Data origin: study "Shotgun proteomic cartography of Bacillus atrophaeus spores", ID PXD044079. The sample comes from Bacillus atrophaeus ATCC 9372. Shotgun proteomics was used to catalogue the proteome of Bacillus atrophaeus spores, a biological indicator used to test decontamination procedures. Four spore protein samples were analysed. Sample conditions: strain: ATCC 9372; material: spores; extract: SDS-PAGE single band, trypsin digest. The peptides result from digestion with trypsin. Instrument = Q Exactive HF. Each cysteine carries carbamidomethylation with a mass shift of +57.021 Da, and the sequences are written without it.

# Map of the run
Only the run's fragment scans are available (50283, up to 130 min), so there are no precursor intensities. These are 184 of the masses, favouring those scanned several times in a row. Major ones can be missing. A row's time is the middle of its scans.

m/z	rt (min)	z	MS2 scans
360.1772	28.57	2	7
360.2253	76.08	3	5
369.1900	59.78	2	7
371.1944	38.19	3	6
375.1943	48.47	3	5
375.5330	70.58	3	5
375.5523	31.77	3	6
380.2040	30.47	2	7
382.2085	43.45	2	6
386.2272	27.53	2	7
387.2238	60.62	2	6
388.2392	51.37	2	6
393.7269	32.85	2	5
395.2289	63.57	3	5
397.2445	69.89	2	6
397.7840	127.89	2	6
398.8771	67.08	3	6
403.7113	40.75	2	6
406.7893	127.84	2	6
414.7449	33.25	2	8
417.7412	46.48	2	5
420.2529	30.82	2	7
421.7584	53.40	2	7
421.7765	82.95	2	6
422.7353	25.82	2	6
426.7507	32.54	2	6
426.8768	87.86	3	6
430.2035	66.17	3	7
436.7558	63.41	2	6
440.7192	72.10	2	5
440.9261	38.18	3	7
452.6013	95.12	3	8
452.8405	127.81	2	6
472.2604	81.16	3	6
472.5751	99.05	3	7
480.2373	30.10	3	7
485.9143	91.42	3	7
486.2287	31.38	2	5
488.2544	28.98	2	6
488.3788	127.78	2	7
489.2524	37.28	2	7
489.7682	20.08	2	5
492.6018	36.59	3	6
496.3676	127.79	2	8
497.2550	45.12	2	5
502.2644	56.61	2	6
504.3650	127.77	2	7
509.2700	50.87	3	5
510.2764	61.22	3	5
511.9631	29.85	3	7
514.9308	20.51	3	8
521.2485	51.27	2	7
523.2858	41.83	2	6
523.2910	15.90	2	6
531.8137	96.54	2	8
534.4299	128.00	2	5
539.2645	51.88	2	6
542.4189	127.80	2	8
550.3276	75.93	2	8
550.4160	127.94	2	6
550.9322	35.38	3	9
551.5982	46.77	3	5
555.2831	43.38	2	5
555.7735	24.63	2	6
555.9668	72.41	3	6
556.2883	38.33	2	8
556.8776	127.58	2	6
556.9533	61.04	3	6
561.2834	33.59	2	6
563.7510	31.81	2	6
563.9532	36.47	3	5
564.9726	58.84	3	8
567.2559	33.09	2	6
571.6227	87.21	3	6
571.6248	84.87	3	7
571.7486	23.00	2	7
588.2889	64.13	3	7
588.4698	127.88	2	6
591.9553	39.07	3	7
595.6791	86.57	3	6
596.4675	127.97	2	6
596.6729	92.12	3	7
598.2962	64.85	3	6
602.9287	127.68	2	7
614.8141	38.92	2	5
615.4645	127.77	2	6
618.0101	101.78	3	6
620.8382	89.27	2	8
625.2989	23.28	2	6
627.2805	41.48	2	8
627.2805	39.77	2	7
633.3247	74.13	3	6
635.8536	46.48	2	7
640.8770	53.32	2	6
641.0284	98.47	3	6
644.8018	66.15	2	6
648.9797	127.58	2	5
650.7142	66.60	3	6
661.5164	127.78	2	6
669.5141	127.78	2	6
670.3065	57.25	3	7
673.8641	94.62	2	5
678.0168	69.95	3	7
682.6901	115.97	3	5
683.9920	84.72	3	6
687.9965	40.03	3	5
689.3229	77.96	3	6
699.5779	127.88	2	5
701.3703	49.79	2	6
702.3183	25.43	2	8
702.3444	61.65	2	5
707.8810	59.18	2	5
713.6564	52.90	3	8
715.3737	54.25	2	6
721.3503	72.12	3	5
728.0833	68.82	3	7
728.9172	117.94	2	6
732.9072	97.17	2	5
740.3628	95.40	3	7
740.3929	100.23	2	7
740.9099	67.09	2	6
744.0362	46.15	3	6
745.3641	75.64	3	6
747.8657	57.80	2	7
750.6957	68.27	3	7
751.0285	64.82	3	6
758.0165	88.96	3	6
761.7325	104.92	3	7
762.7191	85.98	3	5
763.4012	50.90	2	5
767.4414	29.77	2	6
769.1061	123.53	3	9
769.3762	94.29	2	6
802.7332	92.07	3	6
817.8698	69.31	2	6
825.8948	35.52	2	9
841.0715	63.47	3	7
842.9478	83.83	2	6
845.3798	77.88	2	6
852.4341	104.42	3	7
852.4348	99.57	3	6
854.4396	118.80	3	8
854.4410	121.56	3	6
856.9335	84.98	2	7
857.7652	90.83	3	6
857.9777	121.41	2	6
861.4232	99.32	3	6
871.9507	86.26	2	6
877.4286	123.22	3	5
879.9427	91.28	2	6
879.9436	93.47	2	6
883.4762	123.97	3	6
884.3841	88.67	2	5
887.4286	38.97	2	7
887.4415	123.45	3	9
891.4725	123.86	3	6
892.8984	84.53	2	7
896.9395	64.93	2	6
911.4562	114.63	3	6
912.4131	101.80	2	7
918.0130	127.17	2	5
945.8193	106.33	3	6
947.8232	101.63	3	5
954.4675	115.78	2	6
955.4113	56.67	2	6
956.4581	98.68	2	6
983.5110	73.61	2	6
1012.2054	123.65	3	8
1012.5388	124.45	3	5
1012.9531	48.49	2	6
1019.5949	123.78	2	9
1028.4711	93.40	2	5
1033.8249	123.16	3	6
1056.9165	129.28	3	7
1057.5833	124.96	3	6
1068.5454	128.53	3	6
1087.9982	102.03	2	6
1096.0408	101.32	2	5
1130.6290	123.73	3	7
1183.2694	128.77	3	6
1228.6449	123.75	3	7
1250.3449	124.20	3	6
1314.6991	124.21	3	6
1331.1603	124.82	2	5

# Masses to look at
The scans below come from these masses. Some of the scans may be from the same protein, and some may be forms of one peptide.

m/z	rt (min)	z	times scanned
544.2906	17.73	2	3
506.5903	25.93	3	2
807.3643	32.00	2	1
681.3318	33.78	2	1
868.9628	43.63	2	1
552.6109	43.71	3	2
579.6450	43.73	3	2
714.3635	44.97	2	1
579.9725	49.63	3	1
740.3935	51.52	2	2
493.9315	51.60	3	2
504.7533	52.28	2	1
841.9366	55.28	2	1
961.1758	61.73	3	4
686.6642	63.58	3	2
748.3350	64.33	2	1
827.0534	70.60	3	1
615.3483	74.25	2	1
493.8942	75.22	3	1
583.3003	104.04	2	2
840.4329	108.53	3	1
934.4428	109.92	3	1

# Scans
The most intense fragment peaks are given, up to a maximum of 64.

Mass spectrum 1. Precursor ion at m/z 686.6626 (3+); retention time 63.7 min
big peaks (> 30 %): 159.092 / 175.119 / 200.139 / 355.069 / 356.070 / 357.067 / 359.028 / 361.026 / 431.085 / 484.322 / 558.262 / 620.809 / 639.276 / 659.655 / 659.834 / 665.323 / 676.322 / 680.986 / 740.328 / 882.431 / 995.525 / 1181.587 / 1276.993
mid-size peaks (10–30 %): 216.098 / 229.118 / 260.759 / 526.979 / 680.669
Interpreted peaks: 175.119 (y1+ +R), 639.276 (y5+), 740.328 (y6+ +T), 882.431 (b7+), 995.525 (b8+ +I), 1181.587 (b10+ +AD), 659.834 (b11++ +H), 676.322 (y6-CH4SO+), 665.323 (prec-CH4SO+++), 680.669 (prec-H2O+++), 680.986 (prec-NH3+++), 159.092 (imm(W))
Leading candidate: WAERLPEIADHTSTM(ox)ER (highly likely)
Protein: Ribonuclease R (rnr, A0ABM5M0Y5)

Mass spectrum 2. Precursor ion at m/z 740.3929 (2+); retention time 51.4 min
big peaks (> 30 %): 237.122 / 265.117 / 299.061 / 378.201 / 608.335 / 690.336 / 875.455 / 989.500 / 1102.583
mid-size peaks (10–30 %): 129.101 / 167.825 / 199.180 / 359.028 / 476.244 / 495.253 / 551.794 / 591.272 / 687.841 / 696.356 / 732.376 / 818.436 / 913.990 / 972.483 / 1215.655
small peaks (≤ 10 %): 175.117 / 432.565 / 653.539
Interpreted peaks: 175.117 (y1+ +R), 476.244 (y4+ +EAT), 591.272 (y5+ +D), 690.336 (y6+ +V), 818.436 (y7+ +K), 875.455 (y8+ +G), 989.500 (y9+ +N), 495.253 (y9++), 1102.583 (y10+ +I), 551.794 (y10++), 1215.655 (y11+ +L), 608.335 (y11++), 265.117 (b2+ +TY), 378.201 (b3+ +L), 972.483 (y9-NH3+), 237.122 (a2+)
Leading candidate: TYLINGKVDEATR (almost certain)
Protein: Ribonuclease R (rnr, A0ABM5M0Y5)

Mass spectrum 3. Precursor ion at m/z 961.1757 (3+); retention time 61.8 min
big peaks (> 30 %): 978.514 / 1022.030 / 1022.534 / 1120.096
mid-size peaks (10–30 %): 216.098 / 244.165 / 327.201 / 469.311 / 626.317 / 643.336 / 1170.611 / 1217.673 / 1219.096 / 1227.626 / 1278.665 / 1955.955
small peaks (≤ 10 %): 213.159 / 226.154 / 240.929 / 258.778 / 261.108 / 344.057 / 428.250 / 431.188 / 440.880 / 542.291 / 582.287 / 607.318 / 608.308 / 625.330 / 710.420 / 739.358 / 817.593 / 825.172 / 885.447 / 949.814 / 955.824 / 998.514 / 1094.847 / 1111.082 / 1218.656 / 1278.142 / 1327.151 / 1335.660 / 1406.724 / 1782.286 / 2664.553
Interpreted peaks: 244.165 (y2+ +PK), 469.311 (y4+ +PK), 1217.673 (y10+), 978.514 (y17++), 1022.030 (y18++ +S), 1120.096 (y20++ +PV), 1170.611 (y21++ +T), 1227.626 (y22++ +N), 1278.142 (y23++ +T), 213.159 (b2+ +VL), 327.201 (b3+ +N), 428.250 (b4+ +T), 542.291 (b5+ +N), 643.336 (b6+ +T), 1278.665 (b13+), 226.154 (y2-H2O+), 1111.082 (y20-H2O++), 625.330 (b6-H2O+), 626.317 (b6-NH3+), 216.098 (int NT), 431.188 (int NTNT), 1022.534 (y18++ 13C)
Leading candidate: VLNTNTPVSPPASEEKGEWFTKPKPK (highly likely)
Protein: Ribonuclease R (rnr, A0ABM5M0Y5)

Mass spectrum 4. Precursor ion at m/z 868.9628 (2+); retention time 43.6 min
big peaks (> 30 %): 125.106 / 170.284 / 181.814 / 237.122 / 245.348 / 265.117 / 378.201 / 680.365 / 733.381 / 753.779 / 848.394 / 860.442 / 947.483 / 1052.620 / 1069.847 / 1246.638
Compared with scan 2, the neutral mass is about 257.14 Da heavier. The peaks in common include scan 2's b2+ and b3+. Moved by the same mass, divided by the ion's charge: scan 2's y4+ to 733.381 (y6+ here), y6+ to 947.483 (y8+ here), y9+ to 1246.638 (y11+ here), y10++ to 680.365 (y12++ here).
Interpreted peaks: 733.381 (y6+), 947.483 (y8+ +VD), 1246.638 (y11+ +NGK), 680.365 (y12++ +I), 265.117 (b2+ +TY), 378.201 (b3+ +L), 237.122 (a2+), 860.442 (prec-NH3++)
Leading candidate: TYLINGKVDEATREK (highly likely)
Protein: Ribonuclease R (rnr, A0ABM5M0Y5)

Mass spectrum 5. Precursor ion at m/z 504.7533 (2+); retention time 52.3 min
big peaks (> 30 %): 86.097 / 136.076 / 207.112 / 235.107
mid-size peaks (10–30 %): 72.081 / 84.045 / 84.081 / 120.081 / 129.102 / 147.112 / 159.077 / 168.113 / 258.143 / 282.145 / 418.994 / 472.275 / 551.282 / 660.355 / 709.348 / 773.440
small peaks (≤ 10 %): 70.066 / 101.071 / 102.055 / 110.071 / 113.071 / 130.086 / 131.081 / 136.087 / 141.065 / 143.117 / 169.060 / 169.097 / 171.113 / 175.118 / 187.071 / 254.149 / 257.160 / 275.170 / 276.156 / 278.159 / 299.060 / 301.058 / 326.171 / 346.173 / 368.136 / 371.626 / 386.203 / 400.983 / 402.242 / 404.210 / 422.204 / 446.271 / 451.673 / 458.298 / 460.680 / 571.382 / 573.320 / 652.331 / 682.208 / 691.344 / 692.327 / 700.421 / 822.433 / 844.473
Interpreted peaks: 147.112 (y1+ +K), 275.170 (y2+ +Q), 404.210 (y3+ +E), 551.282 (y4+ +F), 652.331 (y5+ +T), 709.348 (y6+ +G), 822.433 (y7+ +L), 187.071 (b2+ +EG), 129.102 (y1-H2O+), 130.086 (y1-NH3+), 257.160 (y2-H2O+), 258.143 (y2-NH3+), 386.203 (y3-H2O+), 691.344 (y6-H2O+), 692.327 (y6-NH3+), 346.173 (y6-H2O++), 169.060 (b2-H2O+), 282.145 (b3-H2O+), 102.055 (a1+), 159.077 (a2+), 84.045 (imm(E-H2O)), 84.081 (imm(K-NH3)), 86.097 (imm(L/I)), 101.071 (imm(Q)), 120.081 (imm(F))
Leading candidate: EGLGTFEQK (almost certain)
Protein: Carboxymuconolactone decarboxylase-like domain-containing protein (BATR1942_14280, A0ABN3ZCR2)
Likely interfering peptide: YAISTPVEK (2+, m/z 504.27): 235.107 (b2+), 276.156 (y2+), 472.275 (y4+), 573.320 (y5+), 660.355 (y6+), 773.440 (y7+), 844.473 (y8+)

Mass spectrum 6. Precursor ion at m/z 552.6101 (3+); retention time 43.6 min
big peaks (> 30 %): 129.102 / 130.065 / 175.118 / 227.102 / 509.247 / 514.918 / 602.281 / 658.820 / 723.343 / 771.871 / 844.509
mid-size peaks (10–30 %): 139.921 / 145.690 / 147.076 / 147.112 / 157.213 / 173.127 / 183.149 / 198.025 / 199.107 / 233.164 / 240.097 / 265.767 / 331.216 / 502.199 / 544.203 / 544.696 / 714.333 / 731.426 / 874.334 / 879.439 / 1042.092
Interpreted peaks: 175.118 (y1+ +R), 331.216 (y2+ +R), 509.247 (y8++), 602.281 (y10++ +AD), 658.820 (y11++ +I), 723.343 (y12++ +E), 771.871 (y13++ +P), 514.918 (y13+++), 714.333 (y12-H2O++), 183.149 (a2+), 199.107 (int PE-CO), 227.102 (int PE)
Leading candidate: LPEIADHTSTMERR (almost certain)
Protein: Ribonuclease R (rnr, A0ABM5M0Y5)

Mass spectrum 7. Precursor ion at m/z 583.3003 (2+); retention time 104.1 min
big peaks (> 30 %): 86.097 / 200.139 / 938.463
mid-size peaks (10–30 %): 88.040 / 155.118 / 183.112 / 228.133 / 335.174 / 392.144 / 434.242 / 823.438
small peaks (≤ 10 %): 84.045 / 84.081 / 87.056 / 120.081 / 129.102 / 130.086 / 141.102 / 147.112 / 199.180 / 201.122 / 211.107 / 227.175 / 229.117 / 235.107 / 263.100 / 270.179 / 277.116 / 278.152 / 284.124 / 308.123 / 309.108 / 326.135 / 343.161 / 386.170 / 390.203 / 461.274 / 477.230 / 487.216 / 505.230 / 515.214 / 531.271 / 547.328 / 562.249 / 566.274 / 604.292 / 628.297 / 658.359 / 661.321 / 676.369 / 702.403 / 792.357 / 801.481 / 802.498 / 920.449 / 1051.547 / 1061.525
Interpreted peaks: 147.112 (y1+ +K), 278.152 (y2+ +M), 335.174 (y3+ +G), 434.242 (y4+ +V), 547.328 (y5+ +I), 676.369 (y6+ +E), 823.438 (y7+ +F), 938.463 (y8+ +D), 1051.547 (y9+ +I), 228.133 (b2+ +NI), 343.161 (b3+ +D), 129.102 (y1-H2O+), 130.086 (y1-NH3+), 658.359 (y6-H2O+), 920.449 (y8-H2O+), 211.107 (b2-NH3+), 326.135 (b3-NH3+), 87.056 (a1+), 200.139 (a2+), 201.122 (int ID-CO), 229.117 (int ID), 235.107 (int DF-CO), 263.100 (int DF), 270.179 (int IVG), 277.116 (int FE), 390.203 (int FEI), 392.144 (int DFE), 505.230 (int IDFE), 84.045 (imm(E-H2O)), 84.081 (imm(K-NH3)), 86.097 (imm(L/I)), 88.040 (imm(D)), 120.081 (imm(F))
Leading candidate: NIDFEIVGMK (almost certain)
Protein: Ribonuclease R (rnr, A0ABM5M0Y5)

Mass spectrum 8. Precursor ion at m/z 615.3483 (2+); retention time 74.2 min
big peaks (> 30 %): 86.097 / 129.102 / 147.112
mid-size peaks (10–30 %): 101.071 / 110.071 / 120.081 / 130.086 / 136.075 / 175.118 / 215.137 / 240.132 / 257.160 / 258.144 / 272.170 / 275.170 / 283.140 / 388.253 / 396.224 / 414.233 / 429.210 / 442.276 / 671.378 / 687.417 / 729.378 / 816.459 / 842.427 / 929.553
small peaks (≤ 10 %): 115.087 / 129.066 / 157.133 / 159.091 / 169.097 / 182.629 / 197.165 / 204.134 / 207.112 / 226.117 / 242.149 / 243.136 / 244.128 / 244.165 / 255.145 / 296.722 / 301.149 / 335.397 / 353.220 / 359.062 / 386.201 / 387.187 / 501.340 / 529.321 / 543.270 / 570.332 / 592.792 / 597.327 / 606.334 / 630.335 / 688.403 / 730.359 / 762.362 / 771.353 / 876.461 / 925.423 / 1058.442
Interpreted peaks: 147.112 (y1+ +K), 275.170 (y2+ +Q), 388.253 (y3+ +I), 501.340 (y4+ +I), 687.417 (y5+ +W), 816.459 (y6+ +E), 529.321 (y8++ +KL), 301.149 (b3+ +GDK), 414.233 (b4+ +L), 543.270 (b5+ +E), 842.427 (b7+ +WI), 129.102 (y1-H2O+), 130.086 (y1-NH3+), 257.160 (y2-H2O+), 258.144 (y2-NH3+), 283.140 (b3-H2O+), 396.224 (b4-H2O+), 606.334 (prec-H2O++), 242.149 (int IQ), 244.128 (int DK), 429.210 (int LEW), 86.097 (imm(L/I)), 101.071 (imm(Q)), 159.091 (imm(W))
Leading candidate: GDKLEWIIQK (almost certain)
Protein: Ribosomal RNA small subunit methyltransferase E (BATR1942_11030, A0ABN3ZFS1)

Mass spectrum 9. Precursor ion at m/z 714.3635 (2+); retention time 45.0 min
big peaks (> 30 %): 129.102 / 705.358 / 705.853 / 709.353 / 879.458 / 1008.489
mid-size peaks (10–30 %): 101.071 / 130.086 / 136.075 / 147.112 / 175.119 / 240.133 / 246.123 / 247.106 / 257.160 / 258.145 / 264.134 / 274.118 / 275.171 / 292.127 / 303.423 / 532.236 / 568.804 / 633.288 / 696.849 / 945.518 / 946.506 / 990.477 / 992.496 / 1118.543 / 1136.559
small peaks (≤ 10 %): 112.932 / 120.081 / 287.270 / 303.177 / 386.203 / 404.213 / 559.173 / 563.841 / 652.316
Relative to scan 5, this peptide measures about 419.22 Da heavier. Shared peaks include that scan's y1+, y2+, y3+ and y6+.
Interpreted peaks: 147.112 (y1+ +K), 275.171 (y2+ +Q), 404.213 (y3+ +E), 709.353 (y6+ +GTF), 879.458 (y8+ +GL), 1008.489 (y9+ +E), 568.804 (y10++ +K), 292.127 (b2+ +QY), 129.102 (y1-H2O+), 130.086 (y1-NH3+), 257.160 (y2-H2O+), 258.145 (y2-NH3+), 386.203 (y3-H2O+), 990.477 (y9-H2O+), 274.118 (b2-H2O+), 532.236 (b4-NH3+), 101.071 (a1+), 264.134 (a2+), 705.358 (prec-H2O++), 705.853 (prec-NH3++), 120.081 (imm(F)), 136.075 (imm(Y))
Leading candidate: QYKEGLGTFEQK (almost certain)
Protein: Carboxymuconolactone decarboxylase-like domain-containing protein (BATR1942_14280, A0ABN3ZCR2)

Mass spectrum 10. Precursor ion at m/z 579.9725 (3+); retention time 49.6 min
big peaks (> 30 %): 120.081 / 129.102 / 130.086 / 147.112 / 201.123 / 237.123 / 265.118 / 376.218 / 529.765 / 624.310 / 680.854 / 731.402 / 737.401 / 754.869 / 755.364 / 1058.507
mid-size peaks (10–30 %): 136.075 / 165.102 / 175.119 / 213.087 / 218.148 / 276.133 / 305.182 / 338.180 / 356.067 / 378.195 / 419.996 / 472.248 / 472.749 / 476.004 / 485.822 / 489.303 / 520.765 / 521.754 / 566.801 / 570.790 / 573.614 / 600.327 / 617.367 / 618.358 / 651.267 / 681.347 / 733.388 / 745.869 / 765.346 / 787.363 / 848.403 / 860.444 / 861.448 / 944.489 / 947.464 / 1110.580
Compared with scan 4, the neutral mass is about 0.98 Da heavier. Recurring here: that scan's b2+, b3+, y6+ and y8+. Shifted by that mass, divided by the ion's charge: scan 4's y12++ to 680.854.
Interpreted peaks: 147.112 (y1+ +K), 733.388 (y6+), 848.403 (y7+ +D), 947.464 (y8+ +V), 566.801 (y10++ +GK), 624.310 (y11++ +N(deam)), 680.854 (y12++ +I), 737.401 (y13++ +L), 265.118 (b2+ +TY), 378.195 (b3+ +L), 129.102 (y1-H2O+), 130.086 (y1-NH3+), 237.123 (a2+), 136.075 (imm(Y))
Leading candidate: TYLIN(deam)GKVDEATREK (almost certain)
Protein: Ribonuclease R (rnr, A0ABM5M0Y5)

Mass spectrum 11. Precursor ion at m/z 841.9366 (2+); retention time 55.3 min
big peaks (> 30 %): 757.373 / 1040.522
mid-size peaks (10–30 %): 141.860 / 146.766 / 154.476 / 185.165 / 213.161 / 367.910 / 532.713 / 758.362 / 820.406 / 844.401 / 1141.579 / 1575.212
Interpreted peaks: 757.373 (y7+), 844.401 (y8+ +S), 1040.522 (y10+ +PV), 1141.579 (y11+ +T), 213.161 (b2+ +VL), 185.165 (a2+)
Leading candidate: VLNTNTPVSPPASEEK (highly likely)
Protein: Ribonuclease R (rnr, A0ABM5M0Y5)

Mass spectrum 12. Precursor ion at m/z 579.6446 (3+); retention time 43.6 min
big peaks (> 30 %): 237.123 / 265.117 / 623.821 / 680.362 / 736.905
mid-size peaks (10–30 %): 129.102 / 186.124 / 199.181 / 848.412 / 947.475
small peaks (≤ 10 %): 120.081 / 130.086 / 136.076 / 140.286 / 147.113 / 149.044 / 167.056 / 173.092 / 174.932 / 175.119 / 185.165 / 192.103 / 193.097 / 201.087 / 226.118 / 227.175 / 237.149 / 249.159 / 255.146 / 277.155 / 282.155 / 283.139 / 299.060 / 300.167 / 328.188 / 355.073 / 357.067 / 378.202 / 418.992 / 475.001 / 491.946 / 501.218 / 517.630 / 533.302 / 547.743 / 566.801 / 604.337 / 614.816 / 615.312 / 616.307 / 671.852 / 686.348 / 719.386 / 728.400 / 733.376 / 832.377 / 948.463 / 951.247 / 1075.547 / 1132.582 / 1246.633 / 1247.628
Same neutral mass as scan 4, in a different charge state and at about the same time. Shared peaks include scan 4's b2+, b3+, y6+, y8+, y11+ and y12++.
Interpreted peaks: 147.113 (y1+ +K), 533.302 (y4+ +TRE), 604.337 (y5+ +A), 733.376 (y6+ +E), 848.412 (y7+ +D), 947.475 (y8+ +V), 1132.582 (y10+ +GK), 566.801 (y10++), 1246.633 (y11+ +N), 623.821 (y11++), 680.362 (y12++ +I), 736.905 (y13++ +L), 265.117 (b2+ +TY), 378.202 (b3+ +L), 129.102 (y1-H2O+), 130.086 (y1-NH3+), 614.816 (y11-H2O++), 615.312 (y11-NH3++), 671.852 (y12-NH3++), 237.123 (a2+), 173.092 (int AT), 186.124 (int GK), 199.181 (int LI-CO), 201.087 (int EA), 227.175 (int LI), 249.159 (int YL-CO), 277.155 (int YL), 300.167 (int NGK), 136.076 (imm(Y)), 1247.628 (y11+ 13C)
Leading candidate: TYLINGKVDEATREK (almost certain)
Protein: Ribonuclease R (rnr, A0ABM5M0Y5)

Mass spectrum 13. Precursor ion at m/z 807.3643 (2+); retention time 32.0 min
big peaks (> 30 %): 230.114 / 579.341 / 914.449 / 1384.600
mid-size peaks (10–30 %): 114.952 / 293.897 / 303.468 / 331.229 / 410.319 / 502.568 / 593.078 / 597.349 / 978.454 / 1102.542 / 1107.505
Interpreted peaks: 331.229 (y3+ +ALK), 978.454 (y9+), 1107.505 (y10+ +E), 1384.600 (y12+ +YN), 230.114 (b2+ +TQ)
Leading candidate: TQYNESGNM(ox)QNALK (highly likely)
Protein: Carboxymuconolactone decarboxylase-like domain-containing protein (BATR1942_14280, A0ABN3ZCR2)

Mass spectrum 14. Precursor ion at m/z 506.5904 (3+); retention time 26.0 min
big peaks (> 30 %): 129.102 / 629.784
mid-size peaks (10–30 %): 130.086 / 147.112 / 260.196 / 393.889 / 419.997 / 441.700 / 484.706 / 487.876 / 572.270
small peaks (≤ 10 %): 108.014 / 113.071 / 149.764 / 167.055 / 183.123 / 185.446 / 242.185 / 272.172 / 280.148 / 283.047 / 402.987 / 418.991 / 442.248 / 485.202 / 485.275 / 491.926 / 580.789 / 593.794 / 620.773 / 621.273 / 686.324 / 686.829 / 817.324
Interpreted peaks: 147.112 (y1+ +K), 260.196 (y2+ +L), 572.270 (b10++), 629.784 (b11++ +D), 686.324 (b12++ +L), 129.102 (y1-H2O+), 130.086 (y1-NH3+), 242.185 (y2-H2O+), 620.773 (b11-H2O++), 621.273 (b11-NH3++), 686.829 (b12++ 13C)
Leading candidate: RAVDAERETDDLK (highly likely)
Protein: Ribonuclease R (rnr, A0ABM5M0Y5)

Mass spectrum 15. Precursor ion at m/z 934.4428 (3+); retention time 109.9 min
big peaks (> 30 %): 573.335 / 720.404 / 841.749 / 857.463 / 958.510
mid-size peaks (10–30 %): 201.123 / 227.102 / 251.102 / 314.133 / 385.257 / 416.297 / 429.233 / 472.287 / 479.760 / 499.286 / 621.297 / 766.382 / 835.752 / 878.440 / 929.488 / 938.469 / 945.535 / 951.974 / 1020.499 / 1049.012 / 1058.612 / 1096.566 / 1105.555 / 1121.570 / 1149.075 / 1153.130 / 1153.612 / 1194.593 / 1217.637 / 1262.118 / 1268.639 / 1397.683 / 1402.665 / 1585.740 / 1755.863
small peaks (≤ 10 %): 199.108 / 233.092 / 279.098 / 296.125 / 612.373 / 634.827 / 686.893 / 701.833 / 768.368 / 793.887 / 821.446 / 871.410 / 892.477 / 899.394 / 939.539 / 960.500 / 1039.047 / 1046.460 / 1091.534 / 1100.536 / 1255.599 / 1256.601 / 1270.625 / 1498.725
Interpreted peaks: 385.257 (y3+ +PIR), 472.287 (y4+ +S), 573.335 (y5+ +T), 720.404 (y6+ +F), 857.463 (y7+ +H), 429.233 (y7++), 958.510 (y8+ +T), 479.760 (y8++), 1121.570 (y9+ +Y), 1268.639 (y10+ +F), 634.827 (y10++), 1397.683 (y11+ +E), 1498.725 (y12+ +T), 1755.863 (y15+ +GLS), 878.440 (y15++), 951.974 (y16++ +F), 1020.499 (y17++ +H), 1049.012 (y18++ +G), 1105.555 (y19++ +L), 1149.075 (y20++ +S), 1262.118 (y22++ +PE), 841.749 (y22+++), 279.098 (b2+ +YD), 899.394 (b8+), 1046.460 (b9+ +F), 251.102 (a2+), 199.108 (int PE-CO), 201.123 (int SL), 227.102 (int PE), 296.125 (int PES-H2O), 314.133 (int PES), 621.297 (int PESLGH)
Leading candidate: YDPESLGHFGLSTEFYTHFTSPIR (almost certain)
Protein: Ribonuclease R (rnr, A0ABM5M0Y5)

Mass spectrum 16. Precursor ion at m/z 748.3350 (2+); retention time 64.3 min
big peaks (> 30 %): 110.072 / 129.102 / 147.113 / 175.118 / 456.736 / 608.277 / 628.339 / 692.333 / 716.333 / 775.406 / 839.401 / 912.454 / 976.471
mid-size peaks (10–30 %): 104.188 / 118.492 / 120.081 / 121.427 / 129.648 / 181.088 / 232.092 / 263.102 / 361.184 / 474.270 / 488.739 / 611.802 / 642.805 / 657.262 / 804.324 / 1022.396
Interpreted peaks: 175.118 (y1+ +R), 361.184 (y3+ +GE), 474.270 (y4+ +I), 692.333 (y6+ +AM(ox)), 839.401 (y7+ +F), 976.471 (y8+ +H), 488.739 (y8++), 263.102 (b2+ +FD), 657.262 (b5+ +EQH), 804.324 (b6+ +F), 1022.396 (b8+ +AM(ox)), 628.339 (y6-CH4SO+), 775.406 (y7-CH4SO+), 456.736 (y8-CH4SO++), 608.277 (y10-H2O++), 716.333 (prec-CH4SO++), 110.072 (imm(H)), 120.081 (imm(F))
Leading candidate: FDEQHFAM(ox)IGER (almost certain)
Protein: Ribonuclease R (rnr, A0ABM5M0Y5)

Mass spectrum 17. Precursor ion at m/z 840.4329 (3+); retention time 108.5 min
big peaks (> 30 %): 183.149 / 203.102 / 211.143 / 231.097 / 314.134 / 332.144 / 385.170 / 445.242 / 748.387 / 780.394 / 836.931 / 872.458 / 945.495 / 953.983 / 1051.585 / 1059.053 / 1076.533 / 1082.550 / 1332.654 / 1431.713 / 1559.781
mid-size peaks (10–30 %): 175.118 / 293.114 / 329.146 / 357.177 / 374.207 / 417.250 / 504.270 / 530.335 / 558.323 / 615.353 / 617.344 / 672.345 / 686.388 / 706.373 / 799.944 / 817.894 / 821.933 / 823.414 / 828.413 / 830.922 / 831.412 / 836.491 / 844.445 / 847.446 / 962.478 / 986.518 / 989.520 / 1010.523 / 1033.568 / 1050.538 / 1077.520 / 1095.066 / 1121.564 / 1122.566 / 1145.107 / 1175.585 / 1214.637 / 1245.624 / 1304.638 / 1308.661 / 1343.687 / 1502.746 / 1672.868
Interpreted peaks: 844.445 (y7+), 945.495 (y8+ +T), 1082.550 (y9+ +H), 1245.624 (y10+ +Y), 1332.654 (y11+ +S), 1431.713 (y12+ +V), 1502.746 (y13+ +A), 1559.781 (y14+ +G), 780.394 (y14++), 1672.868 (y15+ +L), 836.931 (y15++), 872.458 (y16++ +A), 953.983 (y17++ +Y), 1010.523 (y18++ +L), 1059.053 (y19++ +P), 1145.107 (y21++ +TA), 231.097 (b2+ +TE), 332.144 (b3+ +T), 1122.566 (b21++), 828.413 (y15-NH3++), 1050.538 (y19-NH3++), 314.134 (b3-H2O+), 385.170 (b4-H2O+), 203.102 (a2+), 183.149 (int PL-CO), 211.143 (int PL), 374.207 (int PLY), 445.242 (int APLY), 558.323 (int PLYAL)
Leading candidate: TETAPLYALGAVSYHTELLRGEQ (almost certain)
Protein: Ribosomal RNA small subunit methyltransferase E (BATR1942_11030, A0ABN3ZFS1)

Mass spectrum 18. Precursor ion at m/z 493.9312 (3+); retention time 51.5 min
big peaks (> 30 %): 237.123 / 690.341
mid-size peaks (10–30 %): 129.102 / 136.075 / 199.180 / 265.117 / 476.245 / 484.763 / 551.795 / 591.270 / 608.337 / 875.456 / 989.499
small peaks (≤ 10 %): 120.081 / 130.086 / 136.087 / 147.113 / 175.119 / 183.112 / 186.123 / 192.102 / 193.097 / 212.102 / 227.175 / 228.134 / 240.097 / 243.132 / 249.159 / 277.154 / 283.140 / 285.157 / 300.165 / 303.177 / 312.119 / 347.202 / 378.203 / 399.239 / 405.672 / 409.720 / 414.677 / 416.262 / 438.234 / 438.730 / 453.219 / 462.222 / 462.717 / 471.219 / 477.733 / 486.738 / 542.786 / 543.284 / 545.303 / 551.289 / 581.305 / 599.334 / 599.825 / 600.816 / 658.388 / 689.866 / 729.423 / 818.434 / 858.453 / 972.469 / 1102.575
Same neutral mass as scan 2, at another charge and at about the same time. Recurring here: scan 2's y5+, y6+, y7+, y8+, y9+, y10+, y10++ and y11++.
Interpreted peaks: 175.119 (y1+ +R), 347.202 (y3+ +AT), 476.245 (y4+ +E), 591.270 (y5+ +D), 690.341 (y6+ +V), 818.434 (y7+ +K), 409.720 (y7++), 875.456 (y8+ +G), 438.234 (y8++), 989.499 (y9+ +N), 1102.575 (y10+ +I), 551.795 (y10++), 608.337 (y11++ +L), 689.866 (y12++ +Y), 265.117 (b2+ +TY), 378.203 (b3+ +L), 972.469 (y9-NH3+), 486.738 (y9-NH3++), 542.786 (y10-H2O++), 543.284 (y10-NH3++), 599.334 (y11-H2O++), 599.825 (y11-NH3++), 237.123 (a2+), 186.123 (int GK), 199.180 (int LI-CO), 227.175 (int LI), 228.134 (int IN), 249.159 (int YL-CO), 277.154 (int YL), 285.157 (int ING), 300.165 (int NGK), 136.075 (imm(Y))
Leading candidate: TYLINGKVDEATR (almost certain)
Protein: Ribonuclease R (rnr, A0ABM5M0Y5)
Likely interfering peptide: QEALEIAGR (2+, m/z 493.77): 303.177 (y3+), 416.262 (y4+), 545.303 (y5+), 658.388 (y6+), 729.423 (y7+)

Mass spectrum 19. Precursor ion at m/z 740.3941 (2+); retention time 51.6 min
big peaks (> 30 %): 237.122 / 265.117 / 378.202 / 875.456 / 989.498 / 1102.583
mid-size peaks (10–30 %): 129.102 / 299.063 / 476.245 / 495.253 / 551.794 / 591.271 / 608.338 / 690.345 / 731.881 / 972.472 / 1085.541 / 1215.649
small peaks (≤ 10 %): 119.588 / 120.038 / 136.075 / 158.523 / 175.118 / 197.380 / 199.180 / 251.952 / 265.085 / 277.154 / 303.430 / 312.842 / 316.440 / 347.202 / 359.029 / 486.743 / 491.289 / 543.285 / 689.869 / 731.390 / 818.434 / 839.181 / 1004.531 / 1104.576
Same neutral mass as scan 18, in a different charge state and at about the same time. Shared peaks include that scan's y6+, y7+, y8+, y9+, y10+, y10++, y11++ and y12++.
Interpreted peaks: 175.118 (y1+ +R), 347.202 (y3+ +AT), 476.245 (y4+ +E), 591.271 (y5+ +D), 690.345 (y6+ +V), 818.434 (y7+ +K), 875.456 (y8+ +G), 989.498 (y9+ +N), 495.253 (y9++), 1102.583 (y10+ +I), 551.794 (y10++), 608.338 (y11++ +L), 689.869 (y12++ +Y), 265.117 (b2+ +TY), 378.202 (b3+ +L), 491.289 (b4+ +I), 1004.531 (b9+), 972.472 (y9-NH3+), 486.743 (y9-NH3++), 543.285 (y10-NH3++), 237.122 (a2+), 731.390 (prec-H2O++), 731.881 (prec-NH3++), 277.154 (int YL), 136.075 (imm(Y))
Leading candidate: TYLINGKVDEATR (almost certain)
Protein: Ribonuclease R (rnr, A0ABM5M0Y5)

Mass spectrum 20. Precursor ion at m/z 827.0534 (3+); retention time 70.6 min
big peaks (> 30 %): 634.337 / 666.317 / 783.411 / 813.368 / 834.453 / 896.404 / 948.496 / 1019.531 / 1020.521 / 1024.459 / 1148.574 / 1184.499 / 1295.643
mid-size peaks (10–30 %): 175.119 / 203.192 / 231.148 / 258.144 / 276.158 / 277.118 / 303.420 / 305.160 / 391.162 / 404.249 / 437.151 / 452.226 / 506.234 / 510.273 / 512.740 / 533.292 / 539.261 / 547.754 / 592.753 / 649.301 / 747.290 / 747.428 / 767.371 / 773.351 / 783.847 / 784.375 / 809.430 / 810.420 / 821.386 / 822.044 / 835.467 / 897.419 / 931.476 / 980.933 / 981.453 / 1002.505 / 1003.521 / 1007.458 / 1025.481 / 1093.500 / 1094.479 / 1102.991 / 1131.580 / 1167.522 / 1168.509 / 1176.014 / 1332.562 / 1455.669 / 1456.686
Interpreted peaks: 276.158 (y2+ +EK), 404.249 (y3+ +K), 533.292 (y4+ +E), 634.337 (y5+ +T), 747.428 (y6+ +L), 834.453 (y7+ +S), 948.496 (y8+ +N), 1019.531 (y9+ +A), 510.273 (y9++), 1148.574 (y10+ +E), 1295.643 (y11+ +F), 1455.669 (y12+ +C), 980.933 (y16++), 1176.014 (y19++ +FNE), 666.317 (b5+), 767.371 (b6+ +T), 896.404 (b7+ +E), 1024.459 (b8+ +Q), 512.740 (b8++), 1184.499 (b9+ +C), 592.753 (b9++), 258.144 (y2-H2O+), 931.476 (y8-NH3+), 1002.505 (y9-NH3+), 783.847 (y13-NH3++), 1167.522 (y19-NH3++), 649.301 (b5-NH3+), 1007.458 (b8-NH3+), 1093.500 (b18-H2O++), 821.386 (prec-NH3+++), 277.118 (int EF), 391.162 (int FNE), 437.151 (int CFE)
Leading candidate: KFNEFTEQCFEANSLTEKEK (almost certain)
Protein: Carboxymuconolactone decarboxylase-like domain-containing protein (BATR1942_14280, A0ABN3ZCR2)

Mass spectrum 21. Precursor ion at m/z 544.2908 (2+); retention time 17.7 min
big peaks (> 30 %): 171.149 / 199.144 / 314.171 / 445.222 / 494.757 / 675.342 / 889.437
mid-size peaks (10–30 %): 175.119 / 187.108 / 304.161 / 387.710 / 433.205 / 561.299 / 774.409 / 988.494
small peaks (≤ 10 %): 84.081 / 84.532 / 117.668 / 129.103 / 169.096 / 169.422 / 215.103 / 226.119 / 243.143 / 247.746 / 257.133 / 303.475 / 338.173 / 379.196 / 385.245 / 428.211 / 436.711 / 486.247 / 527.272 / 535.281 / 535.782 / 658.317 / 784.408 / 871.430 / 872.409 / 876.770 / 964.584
Interpreted peaks: 175.119 (y1+ +R), 304.161 (y2+ +E), 433.205 (y3+ +E), 561.299 (y4+ +K), 675.342 (y5+ +N), 338.173 (y5++), 774.409 (y6+ +V), 387.710 (y6++), 889.437 (y7+ +D), 445.222 (y7++), 494.757 (y8++ +V), 199.144 (b2+ +VV), 314.171 (b3+ +D), 658.317 (y5-NH3+), 379.196 (y6-NH3++), 871.430 (y7-H2O+), 872.409 (y7-NH3+), 436.711 (y7-NH3++), 486.247 (y8-NH3++), 171.149 (a2+), 535.281 (prec-H2O++), 535.782 (prec-NH3++), 187.108 (int VD-CO), 215.103 (int VD), 243.143 (int NK), 428.211 (int VDVN), 84.081 (imm(K-NH3))
Leading candidate: VVDVNKEER (almost certain)
Protein: Ribonuclease R (rnr, A0ABM5M0Y5)

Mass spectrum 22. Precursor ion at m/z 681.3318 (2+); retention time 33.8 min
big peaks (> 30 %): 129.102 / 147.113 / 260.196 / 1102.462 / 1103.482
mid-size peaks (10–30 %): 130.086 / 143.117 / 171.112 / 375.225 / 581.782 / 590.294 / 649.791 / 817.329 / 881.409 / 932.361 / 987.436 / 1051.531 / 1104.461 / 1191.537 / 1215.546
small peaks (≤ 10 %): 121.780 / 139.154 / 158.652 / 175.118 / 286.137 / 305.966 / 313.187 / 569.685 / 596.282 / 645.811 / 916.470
Interpreted peaks: 147.113 (y1+ +K), 260.196 (y2+ +L), 375.225 (y3+ +D), 1191.537 (y10+), 596.282 (y10++), 645.811 (y11++ +V), 171.112 (b2+ +AV), 286.137 (b3+ +D), 987.436 (b9+), 1102.462 (b10+ +D), 1215.546 (b11+ +L), 129.102 (y1-H2O+), 130.086 (y1-NH3+), 143.117 (a2+)
Leading candidate: AVDAERETDDLK (almost certain)
Protein: Ribonuclease R (rnr, A0ABM5M0Y5)

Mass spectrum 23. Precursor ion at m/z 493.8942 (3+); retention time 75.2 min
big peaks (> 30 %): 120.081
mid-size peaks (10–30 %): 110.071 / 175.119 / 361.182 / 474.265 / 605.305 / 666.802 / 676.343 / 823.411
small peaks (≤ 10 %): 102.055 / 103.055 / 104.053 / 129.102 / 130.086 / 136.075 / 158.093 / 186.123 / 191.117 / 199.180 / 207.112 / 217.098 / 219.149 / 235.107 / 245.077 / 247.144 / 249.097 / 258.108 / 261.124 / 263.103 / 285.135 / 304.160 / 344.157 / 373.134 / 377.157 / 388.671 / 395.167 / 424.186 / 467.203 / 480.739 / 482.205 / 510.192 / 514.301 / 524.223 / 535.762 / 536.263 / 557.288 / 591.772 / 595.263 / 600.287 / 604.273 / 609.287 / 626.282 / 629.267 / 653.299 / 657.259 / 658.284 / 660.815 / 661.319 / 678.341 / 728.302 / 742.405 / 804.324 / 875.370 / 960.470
Relative to scan 16, the neutral mass is about 15.99 Da lighter. The peaks in common include scan 16's b2+, b5+, b6+, y1+, y3+ and y4+. Moved by the same mass, divided by the ion's charge: that scan's y6+ to 676.343, y7+ to 823.411, y8+ to 960.470, y8++ to 480.739.
Interpreted peaks: 175.119 (y1+ +R), 304.160 (y2+ +E), 361.182 (y3+ +G), 474.265 (y4+ +I), 605.305 (y5+ +M), 676.343 (y6+ +A), 823.411 (y7+ +F), 960.470 (y8+ +H), 480.739 (y8++), 609.287 (y10++ +EQ), 666.802 (y11++ +D), 263.103 (b2+ +FD), 657.259 (b5+ +EQH), 804.324 (b6+ +F), 875.370 (b7+ +A), 158.093 (y1-NH3+), 344.157 (y3-NH3+), 535.762 (y9-H2O++), 600.287 (y10-H2O++), 658.284 (y11-NH3++), 235.107 (a2+), 629.267 (a5+), 245.077 (int DE), 258.108 (int EQ), 285.135 (int HF), 373.134 (int DEQ), 377.157 (int EQH-H2O), 395.167 (int EQH), 510.192 (int DEQH), 102.055 (imm(E)), 104.053 (imm(M)), 110.071 (imm(H)), 120.081 (imm(F))
Leading candidate: FDEQHFAMIGER (almost certain)
Protein: Ribonuclease R (rnr, A0ABM5M0Y5)

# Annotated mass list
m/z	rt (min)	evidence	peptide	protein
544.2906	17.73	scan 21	VVDVNKEER	rnr
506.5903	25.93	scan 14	RAVDAERETDDLK	rnr
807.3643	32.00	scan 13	TQYNESGNM(ox)QNALK	Carboxymuconolactone decarboxylase-like domain-containing protein (A0ABN3ZCR2)
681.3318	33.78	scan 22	AVDAERETDDLK	rnr
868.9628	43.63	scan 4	TYLINGKVDEATREK	rnr
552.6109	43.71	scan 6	LPEIADHTSTMERR	rnr
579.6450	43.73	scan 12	TYLINGKVDEATREK	rnr
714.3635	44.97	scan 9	QYKEGLGTFEQK	Carboxymuconolactone decarboxylase-like domain-containing protein (A0ABN3ZCR2)
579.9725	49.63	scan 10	TYLIN(deam)GKVDEATREK	rnr
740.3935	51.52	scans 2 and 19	TYLINGKVDEATR	rnr
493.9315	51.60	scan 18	TYLINGKVDEATR	rnr
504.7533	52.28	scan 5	EGLGTFEQK	Carboxymuconolactone decarboxylase-like domain-containing protein (A0ABN3ZCR2)
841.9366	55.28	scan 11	VLNTNTPVSPPASEEK	rnr
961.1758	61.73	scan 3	VLNTNTPVSPPASEEKGEWFTKPKPK	rnr
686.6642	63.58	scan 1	WAERLPEIADHTSTM(ox)ER	rnr
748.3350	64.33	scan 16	FDEQHFAM(ox)IGER	rnr
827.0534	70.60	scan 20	KFNEFTEQCFEANSLTEKEK	Carboxymuconolactone decarboxylase-like domain-containing protein (A0ABN3ZCR2)
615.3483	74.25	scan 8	GDKLEWIIQK	Ribosomal RNA small subunit methyltransferase E (A0ABN3ZFS1)
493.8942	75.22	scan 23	FDEQHFAMIGER	rnr
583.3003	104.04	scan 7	NIDFEIVGMK	rnr
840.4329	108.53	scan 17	TETAPLYALGAVSYHTELLRGEQ	Ribosomal RNA small subunit methyltransferase E (A0ABN3ZFS1)
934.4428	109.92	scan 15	YDPESLGHFGLSTEFYTHFTSPIR	rnr

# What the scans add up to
- Scans 1, 2, 3, 4, 6, 7, 10, 11, 12, 14, 15, 16, 18, 19, 21, 22 and 23: 12 peptides of Ribonuclease R (rnr, A0ABM5M0Y5). These scans cover residues 538-561, 574-618, 667-678, 693-711 and 734-759 of its 779 residues.
- Scans 5, 9, 13 and 20: 4 peptides of Carboxymuconolactone decarboxylase-like domain-containing protein (BATR1942_14280, A0ABN3ZCR2). These scans cover residues 2-27 and 34-53 of its 122 residues.
- Scans 8 and 17: 2 peptides of Ribosomal RNA small subunit methyltransferase E (BATR1942_11030, A0ABN3ZFS1). These scans cover residues 90-99 and 234-256 of its 256 residues.